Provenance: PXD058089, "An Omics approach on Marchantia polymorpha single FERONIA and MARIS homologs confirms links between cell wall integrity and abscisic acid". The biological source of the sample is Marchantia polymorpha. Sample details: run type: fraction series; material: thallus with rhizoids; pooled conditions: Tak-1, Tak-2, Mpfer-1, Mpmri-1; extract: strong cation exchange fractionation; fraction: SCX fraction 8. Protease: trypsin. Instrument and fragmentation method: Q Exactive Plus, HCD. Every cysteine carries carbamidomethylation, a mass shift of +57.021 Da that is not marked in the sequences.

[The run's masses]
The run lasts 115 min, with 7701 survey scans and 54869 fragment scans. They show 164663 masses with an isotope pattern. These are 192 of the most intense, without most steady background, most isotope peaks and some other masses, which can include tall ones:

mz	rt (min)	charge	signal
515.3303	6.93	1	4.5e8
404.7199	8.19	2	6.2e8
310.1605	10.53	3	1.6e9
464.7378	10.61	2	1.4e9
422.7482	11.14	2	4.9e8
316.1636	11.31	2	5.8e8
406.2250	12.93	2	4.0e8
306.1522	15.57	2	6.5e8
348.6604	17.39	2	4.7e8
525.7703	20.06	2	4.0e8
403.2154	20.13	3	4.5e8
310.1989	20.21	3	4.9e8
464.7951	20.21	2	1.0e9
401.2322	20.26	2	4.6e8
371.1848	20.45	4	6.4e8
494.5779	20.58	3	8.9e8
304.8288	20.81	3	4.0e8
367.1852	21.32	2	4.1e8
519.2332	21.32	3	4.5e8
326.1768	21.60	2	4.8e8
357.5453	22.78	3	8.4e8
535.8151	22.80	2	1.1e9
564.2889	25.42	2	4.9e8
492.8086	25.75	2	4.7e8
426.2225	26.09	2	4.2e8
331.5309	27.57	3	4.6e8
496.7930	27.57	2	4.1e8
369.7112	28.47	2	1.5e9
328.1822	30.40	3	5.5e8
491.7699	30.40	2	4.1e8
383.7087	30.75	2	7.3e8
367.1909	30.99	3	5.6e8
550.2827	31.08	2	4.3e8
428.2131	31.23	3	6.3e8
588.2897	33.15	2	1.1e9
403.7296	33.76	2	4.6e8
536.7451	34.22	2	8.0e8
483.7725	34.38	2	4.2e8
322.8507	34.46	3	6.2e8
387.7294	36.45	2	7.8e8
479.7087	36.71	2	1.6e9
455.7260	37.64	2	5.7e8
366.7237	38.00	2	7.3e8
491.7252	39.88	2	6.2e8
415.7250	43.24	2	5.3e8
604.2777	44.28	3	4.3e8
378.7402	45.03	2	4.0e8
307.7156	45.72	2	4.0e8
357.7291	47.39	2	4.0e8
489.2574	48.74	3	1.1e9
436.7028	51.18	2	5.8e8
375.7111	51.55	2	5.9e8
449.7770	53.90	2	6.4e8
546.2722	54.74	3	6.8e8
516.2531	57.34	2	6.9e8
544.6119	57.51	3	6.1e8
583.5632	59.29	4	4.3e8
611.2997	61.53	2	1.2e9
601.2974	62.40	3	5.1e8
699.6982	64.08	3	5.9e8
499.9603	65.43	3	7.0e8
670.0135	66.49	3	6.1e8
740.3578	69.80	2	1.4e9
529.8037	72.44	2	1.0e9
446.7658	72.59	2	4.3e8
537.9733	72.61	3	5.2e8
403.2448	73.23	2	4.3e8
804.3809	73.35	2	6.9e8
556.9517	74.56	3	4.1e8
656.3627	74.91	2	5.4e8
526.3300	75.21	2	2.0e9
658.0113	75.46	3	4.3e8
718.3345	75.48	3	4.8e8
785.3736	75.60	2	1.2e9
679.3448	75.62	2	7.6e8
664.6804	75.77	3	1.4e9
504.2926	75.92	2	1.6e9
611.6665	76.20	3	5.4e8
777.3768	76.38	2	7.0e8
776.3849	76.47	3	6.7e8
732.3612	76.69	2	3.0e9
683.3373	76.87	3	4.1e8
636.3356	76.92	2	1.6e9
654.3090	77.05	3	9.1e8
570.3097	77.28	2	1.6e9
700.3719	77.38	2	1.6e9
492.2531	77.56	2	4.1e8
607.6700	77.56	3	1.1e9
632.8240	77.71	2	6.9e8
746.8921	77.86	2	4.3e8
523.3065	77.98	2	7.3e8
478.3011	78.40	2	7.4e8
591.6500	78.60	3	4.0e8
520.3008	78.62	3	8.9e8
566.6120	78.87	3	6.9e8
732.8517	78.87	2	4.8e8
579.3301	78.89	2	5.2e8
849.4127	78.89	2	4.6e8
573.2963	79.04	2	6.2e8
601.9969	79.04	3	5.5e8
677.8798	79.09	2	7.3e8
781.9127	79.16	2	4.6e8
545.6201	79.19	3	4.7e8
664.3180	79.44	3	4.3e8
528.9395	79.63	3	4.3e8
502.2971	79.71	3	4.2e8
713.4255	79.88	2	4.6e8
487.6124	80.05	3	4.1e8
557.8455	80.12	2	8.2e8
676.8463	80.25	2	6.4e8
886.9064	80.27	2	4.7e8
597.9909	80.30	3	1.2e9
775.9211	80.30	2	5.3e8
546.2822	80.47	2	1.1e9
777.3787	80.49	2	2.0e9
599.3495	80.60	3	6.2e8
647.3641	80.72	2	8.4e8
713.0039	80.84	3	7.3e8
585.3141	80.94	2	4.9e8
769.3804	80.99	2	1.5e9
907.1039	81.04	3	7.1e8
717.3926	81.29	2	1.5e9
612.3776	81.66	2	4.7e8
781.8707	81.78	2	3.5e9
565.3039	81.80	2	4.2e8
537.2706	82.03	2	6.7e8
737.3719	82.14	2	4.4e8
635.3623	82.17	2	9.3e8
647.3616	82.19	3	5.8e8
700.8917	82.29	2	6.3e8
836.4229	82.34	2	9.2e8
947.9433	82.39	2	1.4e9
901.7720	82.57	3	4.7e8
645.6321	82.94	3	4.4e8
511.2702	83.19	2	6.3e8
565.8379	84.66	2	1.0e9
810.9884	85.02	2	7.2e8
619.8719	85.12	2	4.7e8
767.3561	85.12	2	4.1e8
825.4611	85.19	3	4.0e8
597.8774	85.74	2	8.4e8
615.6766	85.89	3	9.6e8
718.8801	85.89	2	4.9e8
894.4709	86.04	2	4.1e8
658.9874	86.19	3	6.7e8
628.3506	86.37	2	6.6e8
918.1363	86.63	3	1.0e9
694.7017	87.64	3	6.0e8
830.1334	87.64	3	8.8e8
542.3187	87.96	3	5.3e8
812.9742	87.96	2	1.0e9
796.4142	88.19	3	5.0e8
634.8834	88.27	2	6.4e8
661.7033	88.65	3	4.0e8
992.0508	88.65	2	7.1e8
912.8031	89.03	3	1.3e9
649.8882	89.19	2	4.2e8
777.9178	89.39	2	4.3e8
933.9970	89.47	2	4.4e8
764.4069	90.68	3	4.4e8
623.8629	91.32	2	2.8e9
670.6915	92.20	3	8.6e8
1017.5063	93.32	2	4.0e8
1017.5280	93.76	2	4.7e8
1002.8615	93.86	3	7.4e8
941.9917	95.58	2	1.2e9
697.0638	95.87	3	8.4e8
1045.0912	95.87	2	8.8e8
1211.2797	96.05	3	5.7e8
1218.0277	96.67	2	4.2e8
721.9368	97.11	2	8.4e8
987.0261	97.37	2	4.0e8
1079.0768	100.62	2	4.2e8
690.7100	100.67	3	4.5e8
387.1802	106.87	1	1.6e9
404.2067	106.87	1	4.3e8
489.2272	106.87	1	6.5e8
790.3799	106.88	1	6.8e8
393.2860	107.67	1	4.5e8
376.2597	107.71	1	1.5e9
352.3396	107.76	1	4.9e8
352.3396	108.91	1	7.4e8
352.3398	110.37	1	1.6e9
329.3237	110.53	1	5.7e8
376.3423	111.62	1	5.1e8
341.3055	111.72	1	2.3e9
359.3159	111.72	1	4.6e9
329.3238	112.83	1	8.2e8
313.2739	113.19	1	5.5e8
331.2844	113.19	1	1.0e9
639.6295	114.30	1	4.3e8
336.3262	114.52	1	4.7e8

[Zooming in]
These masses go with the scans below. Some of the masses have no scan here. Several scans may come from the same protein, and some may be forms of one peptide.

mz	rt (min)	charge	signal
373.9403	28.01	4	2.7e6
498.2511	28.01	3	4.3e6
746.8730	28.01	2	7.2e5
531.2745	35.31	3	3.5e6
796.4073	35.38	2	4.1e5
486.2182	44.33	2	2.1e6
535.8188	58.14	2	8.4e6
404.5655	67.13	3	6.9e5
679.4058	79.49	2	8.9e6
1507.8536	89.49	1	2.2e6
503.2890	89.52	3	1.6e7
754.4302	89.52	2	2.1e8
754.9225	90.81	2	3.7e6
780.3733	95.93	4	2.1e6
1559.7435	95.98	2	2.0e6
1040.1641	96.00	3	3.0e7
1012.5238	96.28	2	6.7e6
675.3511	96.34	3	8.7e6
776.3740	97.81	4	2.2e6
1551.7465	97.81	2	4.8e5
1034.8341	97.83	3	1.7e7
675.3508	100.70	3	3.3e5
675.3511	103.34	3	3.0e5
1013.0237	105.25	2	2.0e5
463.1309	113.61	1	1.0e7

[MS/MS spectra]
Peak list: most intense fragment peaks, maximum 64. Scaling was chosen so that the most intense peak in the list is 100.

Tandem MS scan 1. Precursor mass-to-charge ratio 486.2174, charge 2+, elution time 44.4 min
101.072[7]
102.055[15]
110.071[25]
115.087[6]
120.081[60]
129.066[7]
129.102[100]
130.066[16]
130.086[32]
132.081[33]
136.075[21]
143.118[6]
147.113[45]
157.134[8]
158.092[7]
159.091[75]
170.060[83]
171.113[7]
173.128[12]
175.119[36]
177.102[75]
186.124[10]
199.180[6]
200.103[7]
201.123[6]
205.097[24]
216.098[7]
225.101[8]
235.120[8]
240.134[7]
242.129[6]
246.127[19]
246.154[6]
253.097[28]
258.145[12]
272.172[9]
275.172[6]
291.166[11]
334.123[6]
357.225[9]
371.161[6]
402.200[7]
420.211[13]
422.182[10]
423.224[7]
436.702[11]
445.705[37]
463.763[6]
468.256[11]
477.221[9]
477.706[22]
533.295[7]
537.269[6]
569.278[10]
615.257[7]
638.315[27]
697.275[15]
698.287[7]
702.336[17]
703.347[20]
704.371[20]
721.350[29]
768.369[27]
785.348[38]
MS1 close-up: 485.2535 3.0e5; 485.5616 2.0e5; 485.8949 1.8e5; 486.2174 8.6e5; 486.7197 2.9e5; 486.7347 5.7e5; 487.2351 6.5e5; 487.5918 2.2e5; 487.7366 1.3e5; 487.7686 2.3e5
ID: WM[+15.9949]TNFEK [99%]
Source protein: Zinc finger CHCC-type domain-containing protein (AXG93_1440s1030, A0A176W1W7)
Peak identities: imm. E at 102.055; imm. F at 120.081; y1-H2O at 129.102; y1-NH3 at 130.086; y1 at 147.113; imm. W at 159.091; y2-H2O at 258.145; b2 at 334.123; y3 at 423.224; prec-H2O++ at 477.221; prec-NH3++ at 477.706; y4 at 537.269; y5 at 638.315; y6-CH4SO at 721.350; y6 at 785.348

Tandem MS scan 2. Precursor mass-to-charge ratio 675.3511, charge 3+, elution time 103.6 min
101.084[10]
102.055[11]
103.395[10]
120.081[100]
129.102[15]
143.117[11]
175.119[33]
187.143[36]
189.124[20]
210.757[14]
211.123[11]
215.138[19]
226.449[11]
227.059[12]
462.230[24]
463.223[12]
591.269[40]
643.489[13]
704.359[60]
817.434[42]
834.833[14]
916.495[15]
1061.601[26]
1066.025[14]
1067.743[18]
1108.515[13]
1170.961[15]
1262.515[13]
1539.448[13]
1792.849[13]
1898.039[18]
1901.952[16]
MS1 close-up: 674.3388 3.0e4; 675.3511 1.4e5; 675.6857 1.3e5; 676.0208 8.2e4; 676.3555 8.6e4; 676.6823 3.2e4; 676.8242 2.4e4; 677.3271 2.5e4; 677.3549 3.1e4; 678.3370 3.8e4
ID: TLTEMGITNFVILEATDR [90%]
Source protein: Amine oxidase domain-containing protein (AXG93_1988s1270, A0A176VX22)
Peak identities: imm. E at 102.055; imm. F at 120.081; y1 at 175.119; a2 at 187.143; b2 at 215.138; y4 at 462.230; y5 at 591.269; y6 at 704.359; y7 at 817.434; y8 at 916.495; b10 at 1108.515; y16-NH3 at 1792.849

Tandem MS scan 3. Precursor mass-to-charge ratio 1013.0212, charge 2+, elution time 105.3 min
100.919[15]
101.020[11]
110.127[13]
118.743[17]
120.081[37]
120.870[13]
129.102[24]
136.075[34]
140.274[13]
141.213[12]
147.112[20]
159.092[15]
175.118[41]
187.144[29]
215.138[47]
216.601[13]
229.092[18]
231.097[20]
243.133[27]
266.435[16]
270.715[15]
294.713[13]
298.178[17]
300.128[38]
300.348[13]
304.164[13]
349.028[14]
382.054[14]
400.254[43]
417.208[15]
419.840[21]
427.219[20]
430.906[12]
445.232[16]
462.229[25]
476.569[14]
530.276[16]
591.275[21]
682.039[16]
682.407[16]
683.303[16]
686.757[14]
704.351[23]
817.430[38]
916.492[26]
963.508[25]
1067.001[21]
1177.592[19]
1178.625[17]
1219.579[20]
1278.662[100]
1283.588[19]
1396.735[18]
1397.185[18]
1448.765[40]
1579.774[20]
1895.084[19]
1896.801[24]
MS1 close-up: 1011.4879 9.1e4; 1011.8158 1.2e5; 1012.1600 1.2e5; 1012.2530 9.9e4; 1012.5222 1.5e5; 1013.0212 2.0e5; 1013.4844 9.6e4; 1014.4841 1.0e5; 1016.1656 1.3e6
ID: TLTEMGITNFVILEATDR via the M+1 peak [99%]
Source protein: Amine oxidase domain-containing protein (AXG93_1988s1270, A0A176VX22)
Peak identities: imm. F at 120.081; y1 at 175.118; a2 at 187.144; b2 at 215.138; b3-H2O at 298.178; b4-H2O at 427.219; b4 at 445.232; y4 at 462.229; y5 at 591.275; y6 at 704.351; y7 at 817.430; y8 at 916.492; y11 at 1278.662; y13 at 1448.765

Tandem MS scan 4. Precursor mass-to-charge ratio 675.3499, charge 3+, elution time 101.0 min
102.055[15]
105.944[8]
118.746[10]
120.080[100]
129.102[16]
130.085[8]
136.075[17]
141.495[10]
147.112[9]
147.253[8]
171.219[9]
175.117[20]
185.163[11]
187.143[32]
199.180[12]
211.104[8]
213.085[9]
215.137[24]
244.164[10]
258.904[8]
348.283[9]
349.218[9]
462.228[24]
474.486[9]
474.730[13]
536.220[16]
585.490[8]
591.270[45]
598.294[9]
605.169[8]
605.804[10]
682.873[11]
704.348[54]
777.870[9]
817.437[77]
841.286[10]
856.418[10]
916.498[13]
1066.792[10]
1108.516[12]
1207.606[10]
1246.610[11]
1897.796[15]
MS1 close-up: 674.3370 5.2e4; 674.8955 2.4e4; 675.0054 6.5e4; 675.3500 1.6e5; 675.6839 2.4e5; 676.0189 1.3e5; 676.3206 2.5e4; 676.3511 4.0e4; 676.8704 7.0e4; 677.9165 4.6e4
Same precursor as scan 2, but 3 min earlier. The peaks in common include that scan's b2, b10, y1, y4, y5, y6, y7 and y8.
ID: TLTEMGITNFVILEATDR [90%]
Source protein: Amine oxidase domain-containing protein (AXG93_1988s1270, A0A176VX22)
Peak identities: imm. E at 102.055; imm. F at 120.080; y1 at 175.117; a2 at 187.143; b2 at 215.137; y4 at 462.228; y5 at 591.270; y6 at 704.348; y7 at 817.437; y8 at 916.498; b10 at 1108.516; b11 at 1207.606

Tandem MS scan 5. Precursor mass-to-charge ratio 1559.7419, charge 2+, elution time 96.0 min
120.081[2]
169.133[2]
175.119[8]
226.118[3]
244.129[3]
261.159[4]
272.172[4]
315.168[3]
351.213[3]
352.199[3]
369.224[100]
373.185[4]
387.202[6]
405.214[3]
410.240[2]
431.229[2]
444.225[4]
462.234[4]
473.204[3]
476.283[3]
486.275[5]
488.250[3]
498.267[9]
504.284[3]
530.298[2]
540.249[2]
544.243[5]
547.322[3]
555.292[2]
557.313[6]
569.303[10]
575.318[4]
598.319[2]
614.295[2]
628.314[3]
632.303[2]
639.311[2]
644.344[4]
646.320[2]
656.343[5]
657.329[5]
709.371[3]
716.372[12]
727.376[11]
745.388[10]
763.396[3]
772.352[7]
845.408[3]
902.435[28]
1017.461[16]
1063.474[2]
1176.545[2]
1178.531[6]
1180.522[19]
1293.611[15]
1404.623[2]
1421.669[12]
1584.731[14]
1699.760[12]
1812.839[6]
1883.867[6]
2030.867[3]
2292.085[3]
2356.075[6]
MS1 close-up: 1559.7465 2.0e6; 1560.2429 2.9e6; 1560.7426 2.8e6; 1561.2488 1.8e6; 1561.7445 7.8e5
ID: LFGSVASTPVEM[+15.9949]ALDYQLYDGEFAEPPR [99%]
Source protein: Amine oxidase domain-containing protein (AXG93_1988s1270, A0A176VX22)
Peak identities: imm. F at 120.081; y1 at 175.119; internal GSV-H2O at 226.118; internal GSV at 244.129; b2 at 261.159; y2 at 272.172; internal GSVA at 315.168; y3-H2O at 351.213; y3-NH3 at 352.199; y3 at 369.224; b4-H2O at 387.202; b4 at 405.214; internal PVEM[+15.9949] at 473.204; a5 at 476.283; b5-H2O at 486.275; y4 at 498.267; b5 at 504.284; internal PVEM[+15.9949]A at 544.243; a6 at 547.322; b6-H2O at 557.313; y5 at 569.303; b6 at 575.318; b7-H2O at 644.344; internal PVEM[+15.9949]AL at 657.329; y6 at 716.372; b8-H2O at 745.388; b8 at 763.396; y7 at 845.408; y8 at 902.435; y9 at 1017.461; y20++ at 1178.531; y10 at 1180.522; y11 at 1293.611; y12 at 1421.669; y13 at 1584.731; y14 at 1699.760; y15 at 1812.839; y16 at 1883.867; y20-CH4SO at 2292.085; y20 at 2356.075

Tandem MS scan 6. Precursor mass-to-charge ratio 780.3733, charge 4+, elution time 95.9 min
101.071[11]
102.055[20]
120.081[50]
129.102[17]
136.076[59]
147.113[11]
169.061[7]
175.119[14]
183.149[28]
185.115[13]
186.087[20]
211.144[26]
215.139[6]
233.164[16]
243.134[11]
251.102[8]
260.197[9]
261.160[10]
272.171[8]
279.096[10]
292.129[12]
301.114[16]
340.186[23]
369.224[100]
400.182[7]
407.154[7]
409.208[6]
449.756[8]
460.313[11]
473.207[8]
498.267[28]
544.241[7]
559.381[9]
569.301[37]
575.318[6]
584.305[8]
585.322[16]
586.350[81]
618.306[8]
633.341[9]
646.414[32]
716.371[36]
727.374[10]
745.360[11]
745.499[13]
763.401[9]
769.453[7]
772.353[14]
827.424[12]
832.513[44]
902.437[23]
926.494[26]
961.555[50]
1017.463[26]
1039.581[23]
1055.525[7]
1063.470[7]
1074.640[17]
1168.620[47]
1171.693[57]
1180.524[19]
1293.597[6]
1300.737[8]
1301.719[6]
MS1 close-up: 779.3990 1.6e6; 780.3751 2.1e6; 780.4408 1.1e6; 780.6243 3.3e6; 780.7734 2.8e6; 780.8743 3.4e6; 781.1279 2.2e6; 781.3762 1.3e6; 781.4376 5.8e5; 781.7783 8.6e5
The same neutral mass as scan 5, at another charge and at about the same time. Recurring here: that scan's y3, y4, y5, y6, y8, y9, y10 and y11.
ID: LFGSVASTPVEM[+15.9949]ALDYQLYDGEFAEPPR [90%]
Source protein: Amine oxidase domain-containing protein (AXG93_1988s1270, A0A176VX22)
Peak identities: imm. Q at 101.071; imm. E at 102.055; imm. F at 120.081; imm. Y at 136.076; y1 at 175.119; y3++ at 185.115; a2 at 233.164; b2 at 261.160; y2 at 272.171; internal FGS at 292.129; y3 at 369.224; internal DYQ at 407.154; internal PVEM[+15.9949] at 473.207; y4 at 498.267; internal PVEM[+15.9949]A at 544.241; y5 at 569.301; b6 at 575.318; y6 at 716.371; b8 at 763.401; y8 at 902.437; y9 at 1017.463; y10 at 1180.524; y11 at 1293.597
Probable second peptide in the scan: GQDVALKDVIEPLESVSVSIIK, charge 3, m/z 780.44; its peaks: y1 at 147.113; b2 at 186.087; y2 at 260.197; b3 at 301.114; b4 at 400.182; y4 at 460.313; y5 at 559.381; b6 at 584.305; y6 at 646.414; b8 at 827.424; y8 at 832.513; b9 at 926.494; y9 at 961.555; b10 at 1039.581; y10 at 1074.640; b11 at 1168.620; y11 at 1171.693; y12 at 1300.737

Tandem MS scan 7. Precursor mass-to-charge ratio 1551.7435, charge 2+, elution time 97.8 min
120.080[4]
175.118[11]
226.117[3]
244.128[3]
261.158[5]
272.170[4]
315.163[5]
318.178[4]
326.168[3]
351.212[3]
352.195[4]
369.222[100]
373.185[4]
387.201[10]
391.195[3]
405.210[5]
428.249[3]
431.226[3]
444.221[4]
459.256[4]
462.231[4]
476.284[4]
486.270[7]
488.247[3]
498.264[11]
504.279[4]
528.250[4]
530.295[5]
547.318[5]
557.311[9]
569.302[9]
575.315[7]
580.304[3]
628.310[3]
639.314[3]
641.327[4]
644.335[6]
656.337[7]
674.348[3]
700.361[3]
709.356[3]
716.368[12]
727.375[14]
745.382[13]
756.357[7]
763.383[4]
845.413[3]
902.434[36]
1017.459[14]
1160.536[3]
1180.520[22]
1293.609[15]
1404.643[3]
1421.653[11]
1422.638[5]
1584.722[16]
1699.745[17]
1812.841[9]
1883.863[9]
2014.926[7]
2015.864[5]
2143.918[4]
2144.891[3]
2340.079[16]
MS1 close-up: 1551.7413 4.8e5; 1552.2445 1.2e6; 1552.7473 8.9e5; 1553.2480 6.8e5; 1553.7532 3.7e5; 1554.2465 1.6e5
Compared with scan 6, this peptide measures about 15.99 Da lighter. The peaks in common include scan 6's y3, y4, y5, y6, y8, y9, y10 and y11.
ID: LFGSVASTPVEMALDYQLYDGEFAEPPR [99%]
Source protein: Amine oxidase domain-containing protein (AXG93_1988s1270, A0A176VX22)
Peak identities: imm. F at 120.080; y1 at 175.118; internal GSV-H2O at 226.117; internal GSV at 244.128; b2 at 261.158; y2 at 272.170; internal GSVA at 315.163; b3 at 318.178; internal PVE at 326.168; y3-H2O at 351.212; y3-NH3 at 352.195; y3 at 369.222; b4-H2O at 387.201; internal FGSV at 391.195; b4 at 405.210; a5 at 476.284; b5-H2O at 486.270; y4 at 498.264; b5 at 504.279; internal PVEMA at 528.250; a6 at 547.318; b6-H2O at 557.311; y5 at 569.302; b6 at 575.315; internal PVEMAL at 641.327; b7-H2O at 644.335; y6 at 716.368; b8-H2O at 745.382; b8 at 763.383; y7 at 845.413; y8 at 902.434; y9 at 1017.459; y10 at 1180.520; y11 at 1293.609; y12-NH3 at 1404.643; y12 at 1421.653; y13 at 1584.722; y14 at 1699.745; y15 at 1812.841; y16 at 1883.863; y17 at 2014.926; y20 at 2340.079

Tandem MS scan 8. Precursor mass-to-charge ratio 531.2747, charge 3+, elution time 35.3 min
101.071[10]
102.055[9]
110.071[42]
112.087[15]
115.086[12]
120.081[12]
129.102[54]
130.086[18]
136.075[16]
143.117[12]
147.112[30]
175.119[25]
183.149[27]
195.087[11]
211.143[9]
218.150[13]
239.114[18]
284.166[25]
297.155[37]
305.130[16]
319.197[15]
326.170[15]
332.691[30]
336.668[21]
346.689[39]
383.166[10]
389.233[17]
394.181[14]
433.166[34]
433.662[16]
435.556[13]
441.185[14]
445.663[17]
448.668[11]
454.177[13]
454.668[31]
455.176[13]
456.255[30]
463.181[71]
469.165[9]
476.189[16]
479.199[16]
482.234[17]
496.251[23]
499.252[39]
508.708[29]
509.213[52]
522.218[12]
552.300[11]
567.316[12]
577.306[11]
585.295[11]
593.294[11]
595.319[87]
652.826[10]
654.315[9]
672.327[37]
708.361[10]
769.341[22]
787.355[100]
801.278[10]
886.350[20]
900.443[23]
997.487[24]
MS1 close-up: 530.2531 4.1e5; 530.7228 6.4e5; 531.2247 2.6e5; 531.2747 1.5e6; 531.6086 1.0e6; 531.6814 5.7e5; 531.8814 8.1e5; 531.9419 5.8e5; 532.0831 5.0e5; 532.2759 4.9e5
ID: VSTHGLPIDSEHTAK [99%]
Source protein: Zinc finger CHCC-type domain-containing protein (AXG93_1440s1030, A0A176W1W7)
Peak identities: imm. E at 102.055; imm. H at 110.071; y1-H2O at 129.102; y1-NH3 at 130.086; y1 at 147.112; internal LP-CO at 183.149; internal HG at 195.087; internal LP at 211.143; y2 at 218.150; internal TH at 239.114; y3 at 319.197; internal PID at 326.170; y6++ at 336.668; b7++ at 346.689; internal STHG at 383.166; y7++ at 394.181; y12+++ at 435.556; y4 at 456.255; internal DSEH at 469.165; b5 at 482.234; y9++ at 499.252; b6-H2O at 577.306; y5 at 585.295; b6 at 595.319; y12++ at 652.826; y6-H2O at 654.315; y6 at 672.327; y7-H2O at 769.341; y7 at 787.355; y8 at 900.443; y9 at 997.487

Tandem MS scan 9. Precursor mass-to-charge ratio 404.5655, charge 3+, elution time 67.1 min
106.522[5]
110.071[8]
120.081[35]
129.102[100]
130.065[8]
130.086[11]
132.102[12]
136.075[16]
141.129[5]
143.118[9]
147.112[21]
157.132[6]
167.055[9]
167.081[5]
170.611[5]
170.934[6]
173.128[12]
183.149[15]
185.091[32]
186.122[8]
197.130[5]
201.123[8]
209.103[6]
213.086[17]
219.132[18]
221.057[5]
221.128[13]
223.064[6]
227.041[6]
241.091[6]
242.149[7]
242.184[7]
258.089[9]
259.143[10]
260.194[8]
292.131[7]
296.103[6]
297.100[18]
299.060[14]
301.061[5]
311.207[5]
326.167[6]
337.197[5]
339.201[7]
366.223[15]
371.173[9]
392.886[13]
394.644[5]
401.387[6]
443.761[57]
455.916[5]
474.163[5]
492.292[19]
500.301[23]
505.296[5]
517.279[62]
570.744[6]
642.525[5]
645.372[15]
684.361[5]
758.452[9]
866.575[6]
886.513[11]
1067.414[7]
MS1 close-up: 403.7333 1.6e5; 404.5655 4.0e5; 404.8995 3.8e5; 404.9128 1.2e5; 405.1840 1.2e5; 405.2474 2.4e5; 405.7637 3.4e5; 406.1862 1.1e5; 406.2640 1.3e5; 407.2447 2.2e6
ID: DPLGALKPCLK [99%]
Source protein: Bifunctional inhibitor/plant lipid transfer protein/seed storage helical domain-containing protein (AXG93_2997s1220, A0A176VPX4)
Peak identities: y1-H2O at 129.102; y1-NH3 at 130.086; y1 at 147.112; a2 at 185.091; b2 at 213.086; internal LGA at 242.149; y2-H2O at 242.184; y4++ at 259.143; y2 at 260.194; b3 at 326.167; b7-H2O++ at 339.201; y10+++ at 366.223; internal PCL at 371.173; y8++ at 443.761; y9++ at 500.301; y4 at 517.279; y5 at 645.372; y6 at 758.452; y8 at 886.513

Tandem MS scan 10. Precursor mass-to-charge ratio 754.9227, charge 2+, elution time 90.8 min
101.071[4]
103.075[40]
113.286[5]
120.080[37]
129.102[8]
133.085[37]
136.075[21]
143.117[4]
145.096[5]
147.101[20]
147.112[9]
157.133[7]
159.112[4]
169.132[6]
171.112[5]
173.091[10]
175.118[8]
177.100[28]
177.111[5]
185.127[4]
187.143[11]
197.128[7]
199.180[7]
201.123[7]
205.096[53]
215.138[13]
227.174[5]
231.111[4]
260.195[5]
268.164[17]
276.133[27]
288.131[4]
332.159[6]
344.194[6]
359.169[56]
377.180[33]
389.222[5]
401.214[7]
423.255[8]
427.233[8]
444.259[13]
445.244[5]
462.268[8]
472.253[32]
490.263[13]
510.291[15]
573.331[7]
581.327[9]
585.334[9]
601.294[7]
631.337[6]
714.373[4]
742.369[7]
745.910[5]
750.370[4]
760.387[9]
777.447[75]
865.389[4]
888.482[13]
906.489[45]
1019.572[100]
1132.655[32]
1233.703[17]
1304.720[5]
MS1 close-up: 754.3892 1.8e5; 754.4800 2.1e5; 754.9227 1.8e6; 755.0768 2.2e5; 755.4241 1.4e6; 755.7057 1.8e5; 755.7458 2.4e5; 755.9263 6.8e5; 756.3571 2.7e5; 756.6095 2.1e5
ID: GFATIIQ[+0.9840]PVASYLK [99%]
Source protein: Amine oxidase domain-containing protein (AXG93_1988s1270, A0A176VX22)
Peak identities: imm. F at 120.080; y1-H2O at 129.102; imm. Y at 136.075; internal VA-CO at 143.117; internal AT-CO at 145.096; y1 at 147.112; internal PV-CO at 169.132; internal VA at 171.112; internal AT at 173.091; a2 at 177.100; internal TI-CO at 187.143; internal PV at 197.128; internal II-CO at 199.180; b2 at 205.096; internal TI at 215.138; internal II at 227.174; y2 at 260.195; internal PVA at 268.164; b3 at 276.133; b4-H2O at 359.169; b4 at 377.180; y7++ at 389.222; y3 at 423.255; a5 at 462.268; b5-H2O at 472.253; b5 at 490.263; y4 at 510.291; y5 at 581.327; b6-H2O at 585.334; b7-H2O at 714.373; prec-H2O++ at 745.910; y7 at 777.447; y8-H2O at 888.482; y8 at 906.489; y9 at 1019.572; y10 at 1132.655; y11 at 1233.703

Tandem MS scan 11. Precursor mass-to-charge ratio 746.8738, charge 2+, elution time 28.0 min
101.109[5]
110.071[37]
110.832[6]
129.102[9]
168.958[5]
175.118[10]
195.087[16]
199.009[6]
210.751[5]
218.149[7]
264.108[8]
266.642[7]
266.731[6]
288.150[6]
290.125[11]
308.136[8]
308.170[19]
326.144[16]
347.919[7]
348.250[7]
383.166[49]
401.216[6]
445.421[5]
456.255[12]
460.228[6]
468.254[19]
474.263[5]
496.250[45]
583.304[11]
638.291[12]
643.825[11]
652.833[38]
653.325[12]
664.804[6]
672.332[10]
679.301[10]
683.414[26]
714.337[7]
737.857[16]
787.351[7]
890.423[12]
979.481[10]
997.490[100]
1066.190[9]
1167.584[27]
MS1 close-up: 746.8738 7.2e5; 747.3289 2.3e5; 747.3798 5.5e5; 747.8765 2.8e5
Relative to scan 8, the neutral mass is about 99.07 Da lighter. Recurring here: that scan's y2, y4, y6, y7, y9 and y12++. Shifted by that mass: that scan's b5 to 383.166 (b4 here), b6 to 496.250 (b5 here).
ID: STHGLPIDSEHTAK [99%]
Source protein: Zinc finger CHCC-type domain-containing protein (AXG93_1440s1030, A0A176W1W7)
Peak identities: imm. H at 110.071; y1-H2O at 129.102; internal HG at 195.087; y2 at 218.149; b3-H2O at 308.136; internal HGL at 308.170; b3 at 326.144; b4 at 383.166; y4 at 456.255; a5 at 468.254; b5 at 496.250; b12++ at 638.291; y12-H2O++ at 643.825; y12++ at 652.833; b13-H2O++ at 664.804; y6 at 672.332; internal PIDSEH at 679.301; prec-H2O++ at 737.857; y7 at 787.351; b9-H2O at 890.423; y9-H2O at 979.481; y9 at 997.490; y11 at 1167.584

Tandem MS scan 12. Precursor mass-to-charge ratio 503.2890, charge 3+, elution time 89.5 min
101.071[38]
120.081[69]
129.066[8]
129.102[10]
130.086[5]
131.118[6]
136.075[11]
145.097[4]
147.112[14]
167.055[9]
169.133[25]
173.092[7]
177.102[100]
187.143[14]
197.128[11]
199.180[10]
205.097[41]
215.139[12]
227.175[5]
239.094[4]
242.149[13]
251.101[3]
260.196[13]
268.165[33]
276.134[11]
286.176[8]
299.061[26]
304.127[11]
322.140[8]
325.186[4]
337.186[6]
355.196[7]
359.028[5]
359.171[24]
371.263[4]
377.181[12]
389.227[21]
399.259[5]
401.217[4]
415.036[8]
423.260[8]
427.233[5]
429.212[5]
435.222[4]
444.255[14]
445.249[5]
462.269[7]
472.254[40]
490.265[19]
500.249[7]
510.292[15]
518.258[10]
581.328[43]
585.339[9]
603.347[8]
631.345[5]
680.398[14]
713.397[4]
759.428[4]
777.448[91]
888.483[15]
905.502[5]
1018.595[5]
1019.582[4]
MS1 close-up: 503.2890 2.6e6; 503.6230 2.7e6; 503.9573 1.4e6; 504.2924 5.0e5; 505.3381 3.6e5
Compared with scan 10, the neutral mass is about 0.99 Da lighter. Recurring here: scan 10's b5, y1, y2, y3, y4, y5, y7 and y7++. Moved by the same mass: that scan's y8 to 905.502, y9 to 1018.595.
ID: GFATIIQPVASYLK [99%]
Source protein: Amine oxidase domain-containing protein (AXG93_1988s1270, A0A176VX22)
Peak identities: imm. Q at 101.071; imm. F at 120.081; y1-H2O at 129.102; y1-NH3 at 130.086; imm. Y at 136.075; internal AT-CO at 145.097; y1 at 147.112; internal PV-CO at 169.133; internal AT at 173.092; a2 at 177.102; internal TI-CO at 187.143; internal PV at 197.128; internal II-CO at 199.180; b2 at 205.097; internal TI at 215.139; internal II at 227.175; internal IQ at 242.149; internal SY at 251.101; y2 at 260.196; internal PVA at 268.165; b3 at 276.134; internal ATI at 286.176; internal ASY-H2O at 304.127; internal ASY at 322.140; internal QPV at 325.186; internal PVAS at 355.196; b4-H2O at 359.171; b4 at 377.181; y7++ at 389.227; internal ATII at 399.259; y3 at 423.260; internal ASYL at 435.222; y8-H2O++ at 444.255; a5 at 462.269; b5-H2O at 472.254; b5 at 490.265; y4 at 510.292; internal PVASY at 518.258; y5 at 581.328; b6-H2O at 585.339; b6 at 603.347; internal PVASYL at 631.345; y6 at 680.398; b7-H2O at 713.397; y7 at 777.448; y8-NH3 at 888.483; y8 at 905.502; y9 at 1018.595

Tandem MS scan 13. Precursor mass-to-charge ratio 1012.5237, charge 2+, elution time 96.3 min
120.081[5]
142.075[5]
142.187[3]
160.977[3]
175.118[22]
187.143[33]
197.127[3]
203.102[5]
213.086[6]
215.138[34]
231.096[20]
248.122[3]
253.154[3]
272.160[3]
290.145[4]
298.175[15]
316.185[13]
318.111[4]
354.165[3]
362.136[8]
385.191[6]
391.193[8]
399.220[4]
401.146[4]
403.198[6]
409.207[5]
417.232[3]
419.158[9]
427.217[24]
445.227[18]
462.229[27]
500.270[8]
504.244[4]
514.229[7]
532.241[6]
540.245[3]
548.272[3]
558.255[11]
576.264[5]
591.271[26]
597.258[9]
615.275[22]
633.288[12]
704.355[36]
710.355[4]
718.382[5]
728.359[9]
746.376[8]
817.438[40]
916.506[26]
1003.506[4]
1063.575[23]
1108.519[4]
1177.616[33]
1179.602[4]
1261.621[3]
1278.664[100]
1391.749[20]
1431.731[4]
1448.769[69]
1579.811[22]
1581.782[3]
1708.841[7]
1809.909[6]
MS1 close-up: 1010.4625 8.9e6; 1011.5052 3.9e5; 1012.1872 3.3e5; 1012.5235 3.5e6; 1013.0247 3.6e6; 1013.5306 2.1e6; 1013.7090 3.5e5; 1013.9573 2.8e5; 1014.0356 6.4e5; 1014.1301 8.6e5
The same neutral mass as scan 2, in a different charge state, but 7 min earlier. Shared peaks include that scan's b2, y1, y4, y5, y6, y7 and y8.
ID: TLTEMGITNFVILEATDR [99%]
Source protein: Amine oxidase domain-containing protein (AXG93_1988s1270, A0A176VX22)
Peak identities: imm. F at 120.081; y1 at 175.118; a2 at 187.143; b2-H2O at 197.127; internal TE-CO at 203.102; internal TE-H2O at 213.086; b2 at 215.138; internal TE at 231.096; internal GIT at 272.160; y2 at 290.145; b3-H2O at 298.175; b3 at 316.185; internal EMG at 318.111; internal TEM at 362.136; y3 at 391.193; internal MGIT at 403.198; a4 at 417.232; internal TEMG at 419.158; b4-H2O at 427.217; b4 at 445.227; y4 at 462.229; a5 at 548.272; b5-H2O at 558.255; b5 at 576.264; y5 at 591.271; b6-H2O at 615.275; b6 at 633.288; y6 at 704.355; a7 at 718.382; b7-H2O at 728.359; b7 at 746.376; y7 at 817.438; y8 at 916.506; prec-H2O++ at 1003.506; y9 at 1063.575; y10 at 1177.616; y11 at 1278.664; y12 at 1391.749; y13-NH3 at 1431.731; y13 at 1448.769; y14 at 1579.811; y15 at 1708.841; y16 at 1809.909

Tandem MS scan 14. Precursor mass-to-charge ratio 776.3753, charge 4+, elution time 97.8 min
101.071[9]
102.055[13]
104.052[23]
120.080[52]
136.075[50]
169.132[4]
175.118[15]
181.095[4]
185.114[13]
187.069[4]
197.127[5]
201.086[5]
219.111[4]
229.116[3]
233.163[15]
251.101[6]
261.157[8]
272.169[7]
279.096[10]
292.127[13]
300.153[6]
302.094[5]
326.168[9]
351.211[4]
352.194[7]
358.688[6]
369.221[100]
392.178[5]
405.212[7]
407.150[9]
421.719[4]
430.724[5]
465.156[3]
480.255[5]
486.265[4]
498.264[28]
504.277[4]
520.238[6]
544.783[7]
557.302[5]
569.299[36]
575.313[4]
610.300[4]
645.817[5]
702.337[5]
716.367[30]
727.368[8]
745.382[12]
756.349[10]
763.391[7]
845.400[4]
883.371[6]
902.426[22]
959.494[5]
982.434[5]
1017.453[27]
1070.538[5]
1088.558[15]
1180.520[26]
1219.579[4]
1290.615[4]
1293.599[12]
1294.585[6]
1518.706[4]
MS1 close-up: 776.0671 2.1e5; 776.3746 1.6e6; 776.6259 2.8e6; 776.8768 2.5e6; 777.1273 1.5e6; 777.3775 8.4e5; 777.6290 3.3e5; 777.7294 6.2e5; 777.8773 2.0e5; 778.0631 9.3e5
The same neutral mass as scan 7, in a different charge state and at about the same time. Recurring here: that scan's y4, y5, y6, y7, y8, y9, y10 and y11.
ID: LFGSVASTPVEMALDYQLYDGEFAEPPR [99%]
Source protein: Amine oxidase domain-containing protein (AXG93_1988s1270, A0A176VX22)
Peak identities: imm. Q at 101.071; imm. E at 102.055; imm. M at 104.052; imm. F at 120.080; imm. Y at 136.075; internal PV-CO at 169.132; y1 at 175.118; y3++ at 185.114; internal GE at 187.069; internal PV at 197.127; internal AE at 201.086; internal FA at 219.111; internal VE at 229.116; a2 at 233.163; internal DY-CO at 251.101; b2 at 261.157; y2 at 272.169; internal DY at 279.096; internal YQ at 292.127; internal ALD at 300.153; internal DGE at 302.094; internal PVE at 326.168; y3-H2O at 351.211; y3-NH3 at 352.194; y6++ at 358.688; y3 at 369.221; internal LDY at 392.178; b4 at 405.212; internal DYQ at 407.150; internal YDGE at 465.156; y4-H2O at 480.255; b5-H2O at 486.265; y4 at 498.264; b5 at 504.277; internal LDYQ at 520.238; b6-H2O at 557.302; y5 at 569.299; b6 at 575.313; y6 at 716.367; b8-H2O at 745.382; b8 at 763.391; y7 at 845.400; y8 at 902.426; y9 at 1017.453; b11-H2O at 1070.538; b11 at 1088.558; y10 at 1180.520; b12 at 1219.579; b13 at 1290.615; y11 at 1293.599

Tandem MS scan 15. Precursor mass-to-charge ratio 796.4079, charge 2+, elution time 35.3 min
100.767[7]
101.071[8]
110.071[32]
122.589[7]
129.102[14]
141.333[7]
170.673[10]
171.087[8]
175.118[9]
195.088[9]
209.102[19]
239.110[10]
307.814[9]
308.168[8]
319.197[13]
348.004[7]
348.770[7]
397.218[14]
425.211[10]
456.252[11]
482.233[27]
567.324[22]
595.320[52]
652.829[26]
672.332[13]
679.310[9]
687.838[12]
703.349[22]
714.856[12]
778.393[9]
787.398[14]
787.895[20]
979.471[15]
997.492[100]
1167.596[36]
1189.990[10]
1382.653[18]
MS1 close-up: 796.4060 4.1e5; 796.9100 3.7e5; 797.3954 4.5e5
The same neutral mass as scan 8, at another charge and at about the same time. Shared peaks include that scan's b5, b6, y3, y4, y6, y9 and y12++.
ID: VSTHGLPIDSEHTAK [99%]
Source protein: Zinc finger CHCC-type domain-containing protein (AXG93_1440s1030, A0A176W1W7)
Peak identities: imm. H at 110.071; y1-H2O at 129.102; internal HG at 195.088; y3 at 319.197; a4 at 397.218; b4 at 425.211; y4 at 456.252; b5 at 482.233; a6 at 567.324; b6 at 595.320; y12++ at 652.829; y6 at 672.332; b13++ at 687.838; y13++ at 703.349; prec-H2O++ at 787.398; prec-NH3++ at 787.895; y9-H2O at 979.471; y9 at 997.492; y11 at 1167.596

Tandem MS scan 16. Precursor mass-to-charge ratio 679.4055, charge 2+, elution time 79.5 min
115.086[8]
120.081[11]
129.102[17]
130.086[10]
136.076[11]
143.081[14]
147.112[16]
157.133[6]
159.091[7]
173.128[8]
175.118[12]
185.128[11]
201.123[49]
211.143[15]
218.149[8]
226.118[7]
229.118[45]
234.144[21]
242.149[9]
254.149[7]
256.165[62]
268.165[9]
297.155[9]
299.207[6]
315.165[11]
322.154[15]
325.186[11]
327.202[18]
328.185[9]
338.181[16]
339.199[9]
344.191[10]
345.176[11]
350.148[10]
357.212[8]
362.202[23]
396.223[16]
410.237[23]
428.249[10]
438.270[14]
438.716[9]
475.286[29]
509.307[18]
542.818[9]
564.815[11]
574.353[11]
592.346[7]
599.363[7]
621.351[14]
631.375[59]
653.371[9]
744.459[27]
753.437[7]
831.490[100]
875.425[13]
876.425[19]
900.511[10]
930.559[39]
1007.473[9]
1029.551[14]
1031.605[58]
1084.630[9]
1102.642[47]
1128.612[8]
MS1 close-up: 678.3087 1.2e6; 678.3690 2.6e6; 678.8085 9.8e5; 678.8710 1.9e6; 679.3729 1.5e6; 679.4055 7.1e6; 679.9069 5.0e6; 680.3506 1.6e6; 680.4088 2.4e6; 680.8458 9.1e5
ID: AAIATVSLGVLQSK [99%]
Source protein: Amine oxidase domain-containing protein (AXG93_1988s1270, A0A176VX22)
Peak identities: a2 at 115.086; y1-H2O at 129.102; y1-NH3 at 130.086; b2 at 143.081; y1 at 147.112; internal AI-CO at 157.133; internal TV-CO at 173.128; internal AI at 185.128; internal TV at 201.123; y2 at 234.144; internal LQ at 242.149; b3 at 256.165; a4 at 299.207; b4 at 327.202; y3-H2O at 344.191; y3-NH3 at 345.176; internal AIAT at 357.212; y3 at 362.202; b5-H2O at 410.237; b5 at 428.249; y4 at 475.286; b6-H2O at 509.307; y11-H2O++ at 542.818; y5 at 574.353; y12-H2O++ at 599.363; y6 at 631.375; y7 at 744.459; y8 at 831.490; y9 at 930.559; y10 at 1031.605; y11-H2O at 1084.630; y11 at 1102.642

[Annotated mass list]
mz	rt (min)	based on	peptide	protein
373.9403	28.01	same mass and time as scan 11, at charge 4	STHGLPIDSEHTAK	Zinc finger CHCC-type domain-containing protein (A0A176W1W7)
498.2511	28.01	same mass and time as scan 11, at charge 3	STHGLPIDSEHTAK	Zinc finger CHCC-type domain-containing protein (A0A176W1W7)
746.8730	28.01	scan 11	STHGLPIDSEHTAK	Zinc finger CHCC-type domain-containing protein (A0A176W1W7)
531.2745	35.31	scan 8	VSTHGLPIDSEHTAK	Zinc finger CHCC-type domain-containing protein (A0A176W1W7)
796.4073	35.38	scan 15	VSTHGLPIDSEHTAK	Zinc finger CHCC-type domain-containing protein (A0A176W1W7)
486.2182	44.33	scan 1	WM[+15.9949]TNFEK	Zinc finger CHCC-type domain-containing protein (A0A176W1W7)
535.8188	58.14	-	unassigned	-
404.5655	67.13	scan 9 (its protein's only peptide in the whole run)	DPLGALKPCLK	Bifunctional inhibitor/plant lipid transfer protein/seed storage helical domain-containing protein (A0A176VPX4) (rests on one peptide)
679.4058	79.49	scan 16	AAIATVSLGVLQSK	Amine oxidase domain-containing protein (A0A176VX22)
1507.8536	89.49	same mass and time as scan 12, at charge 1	GFATIIQPVASYLK	Amine oxidase domain-containing protein (A0A176VX22)
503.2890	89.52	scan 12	GFATIIQPVASYLK	Amine oxidase domain-containing protein (A0A176VX22)
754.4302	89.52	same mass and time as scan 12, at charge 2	GFATIIQPVASYLK	Amine oxidase domain-containing protein (A0A176VX22)
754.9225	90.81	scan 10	GFATIIQ[+0.9840]PVASYLK	Amine oxidase domain-containing protein (A0A176VX22)
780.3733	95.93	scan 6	LFGSVASTPVEM[+15.9949]ALDYQLYDGEFAEPPR	Amine oxidase domain-containing protein (A0A176VX22)
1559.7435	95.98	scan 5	LFGSVASTPVEM[+15.9949]ALDYQLYDGEFAEPPR	Amine oxidase domain-containing protein (A0A176VX22)
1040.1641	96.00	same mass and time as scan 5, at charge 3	LFGSVASTPVEM[+15.9949]ALDYQLYDGEFAEPPR	Amine oxidase domain-containing protein (A0A176VX22)
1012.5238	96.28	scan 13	TLTEMGITNFVILEATDR	Amine oxidase domain-containing protein (A0A176VX22)
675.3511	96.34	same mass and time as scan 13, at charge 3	TLTEMGITNFVILEATDR	Amine oxidase domain-containing protein (A0A176VX22)
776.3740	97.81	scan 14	LFGSVASTPVEMALDYQLYDGEFAEPPR	Amine oxidase domain-containing protein (A0A176VX22)
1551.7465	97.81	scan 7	LFGSVASTPVEMALDYQLYDGEFAEPPR	Amine oxidase domain-containing protein (A0A176VX22)
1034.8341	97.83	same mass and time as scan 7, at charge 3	LFGSVASTPVEMALDYQLYDGEFAEPPR	Amine oxidase domain-containing protein (A0A176VX22)
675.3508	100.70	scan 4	TLTEMGITNFVILEATDR	Amine oxidase domain-containing protein (A0A176VX22)
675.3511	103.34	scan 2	TLTEMGITNFVILEATDR	Amine oxidase domain-containing protein (A0A176VX22)
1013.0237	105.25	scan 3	TLTEMGITNFVILEATDR via the M+1 peak	Amine oxidase domain-containing protein (A0A176VX22)
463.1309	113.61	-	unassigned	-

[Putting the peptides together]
- Scans 1, 8, 11 and 15: 3 peptides of Zinc finger CHCC-type domain-containing protein (AXG93_1440s1030, A0A176W1W7). These scans cover residues 41-62 of its 136 residues.
- Scans 2, 3, 4, 5, 6, 7, 10, 12, 13, 14 and 16: 4 peptides of Amine oxidase domain-containing protein (AXG93_1988s1270, A0A176VX22). These scans cover residues 43-60, 163-190, 218-231 and 272-285 of its 526 residues.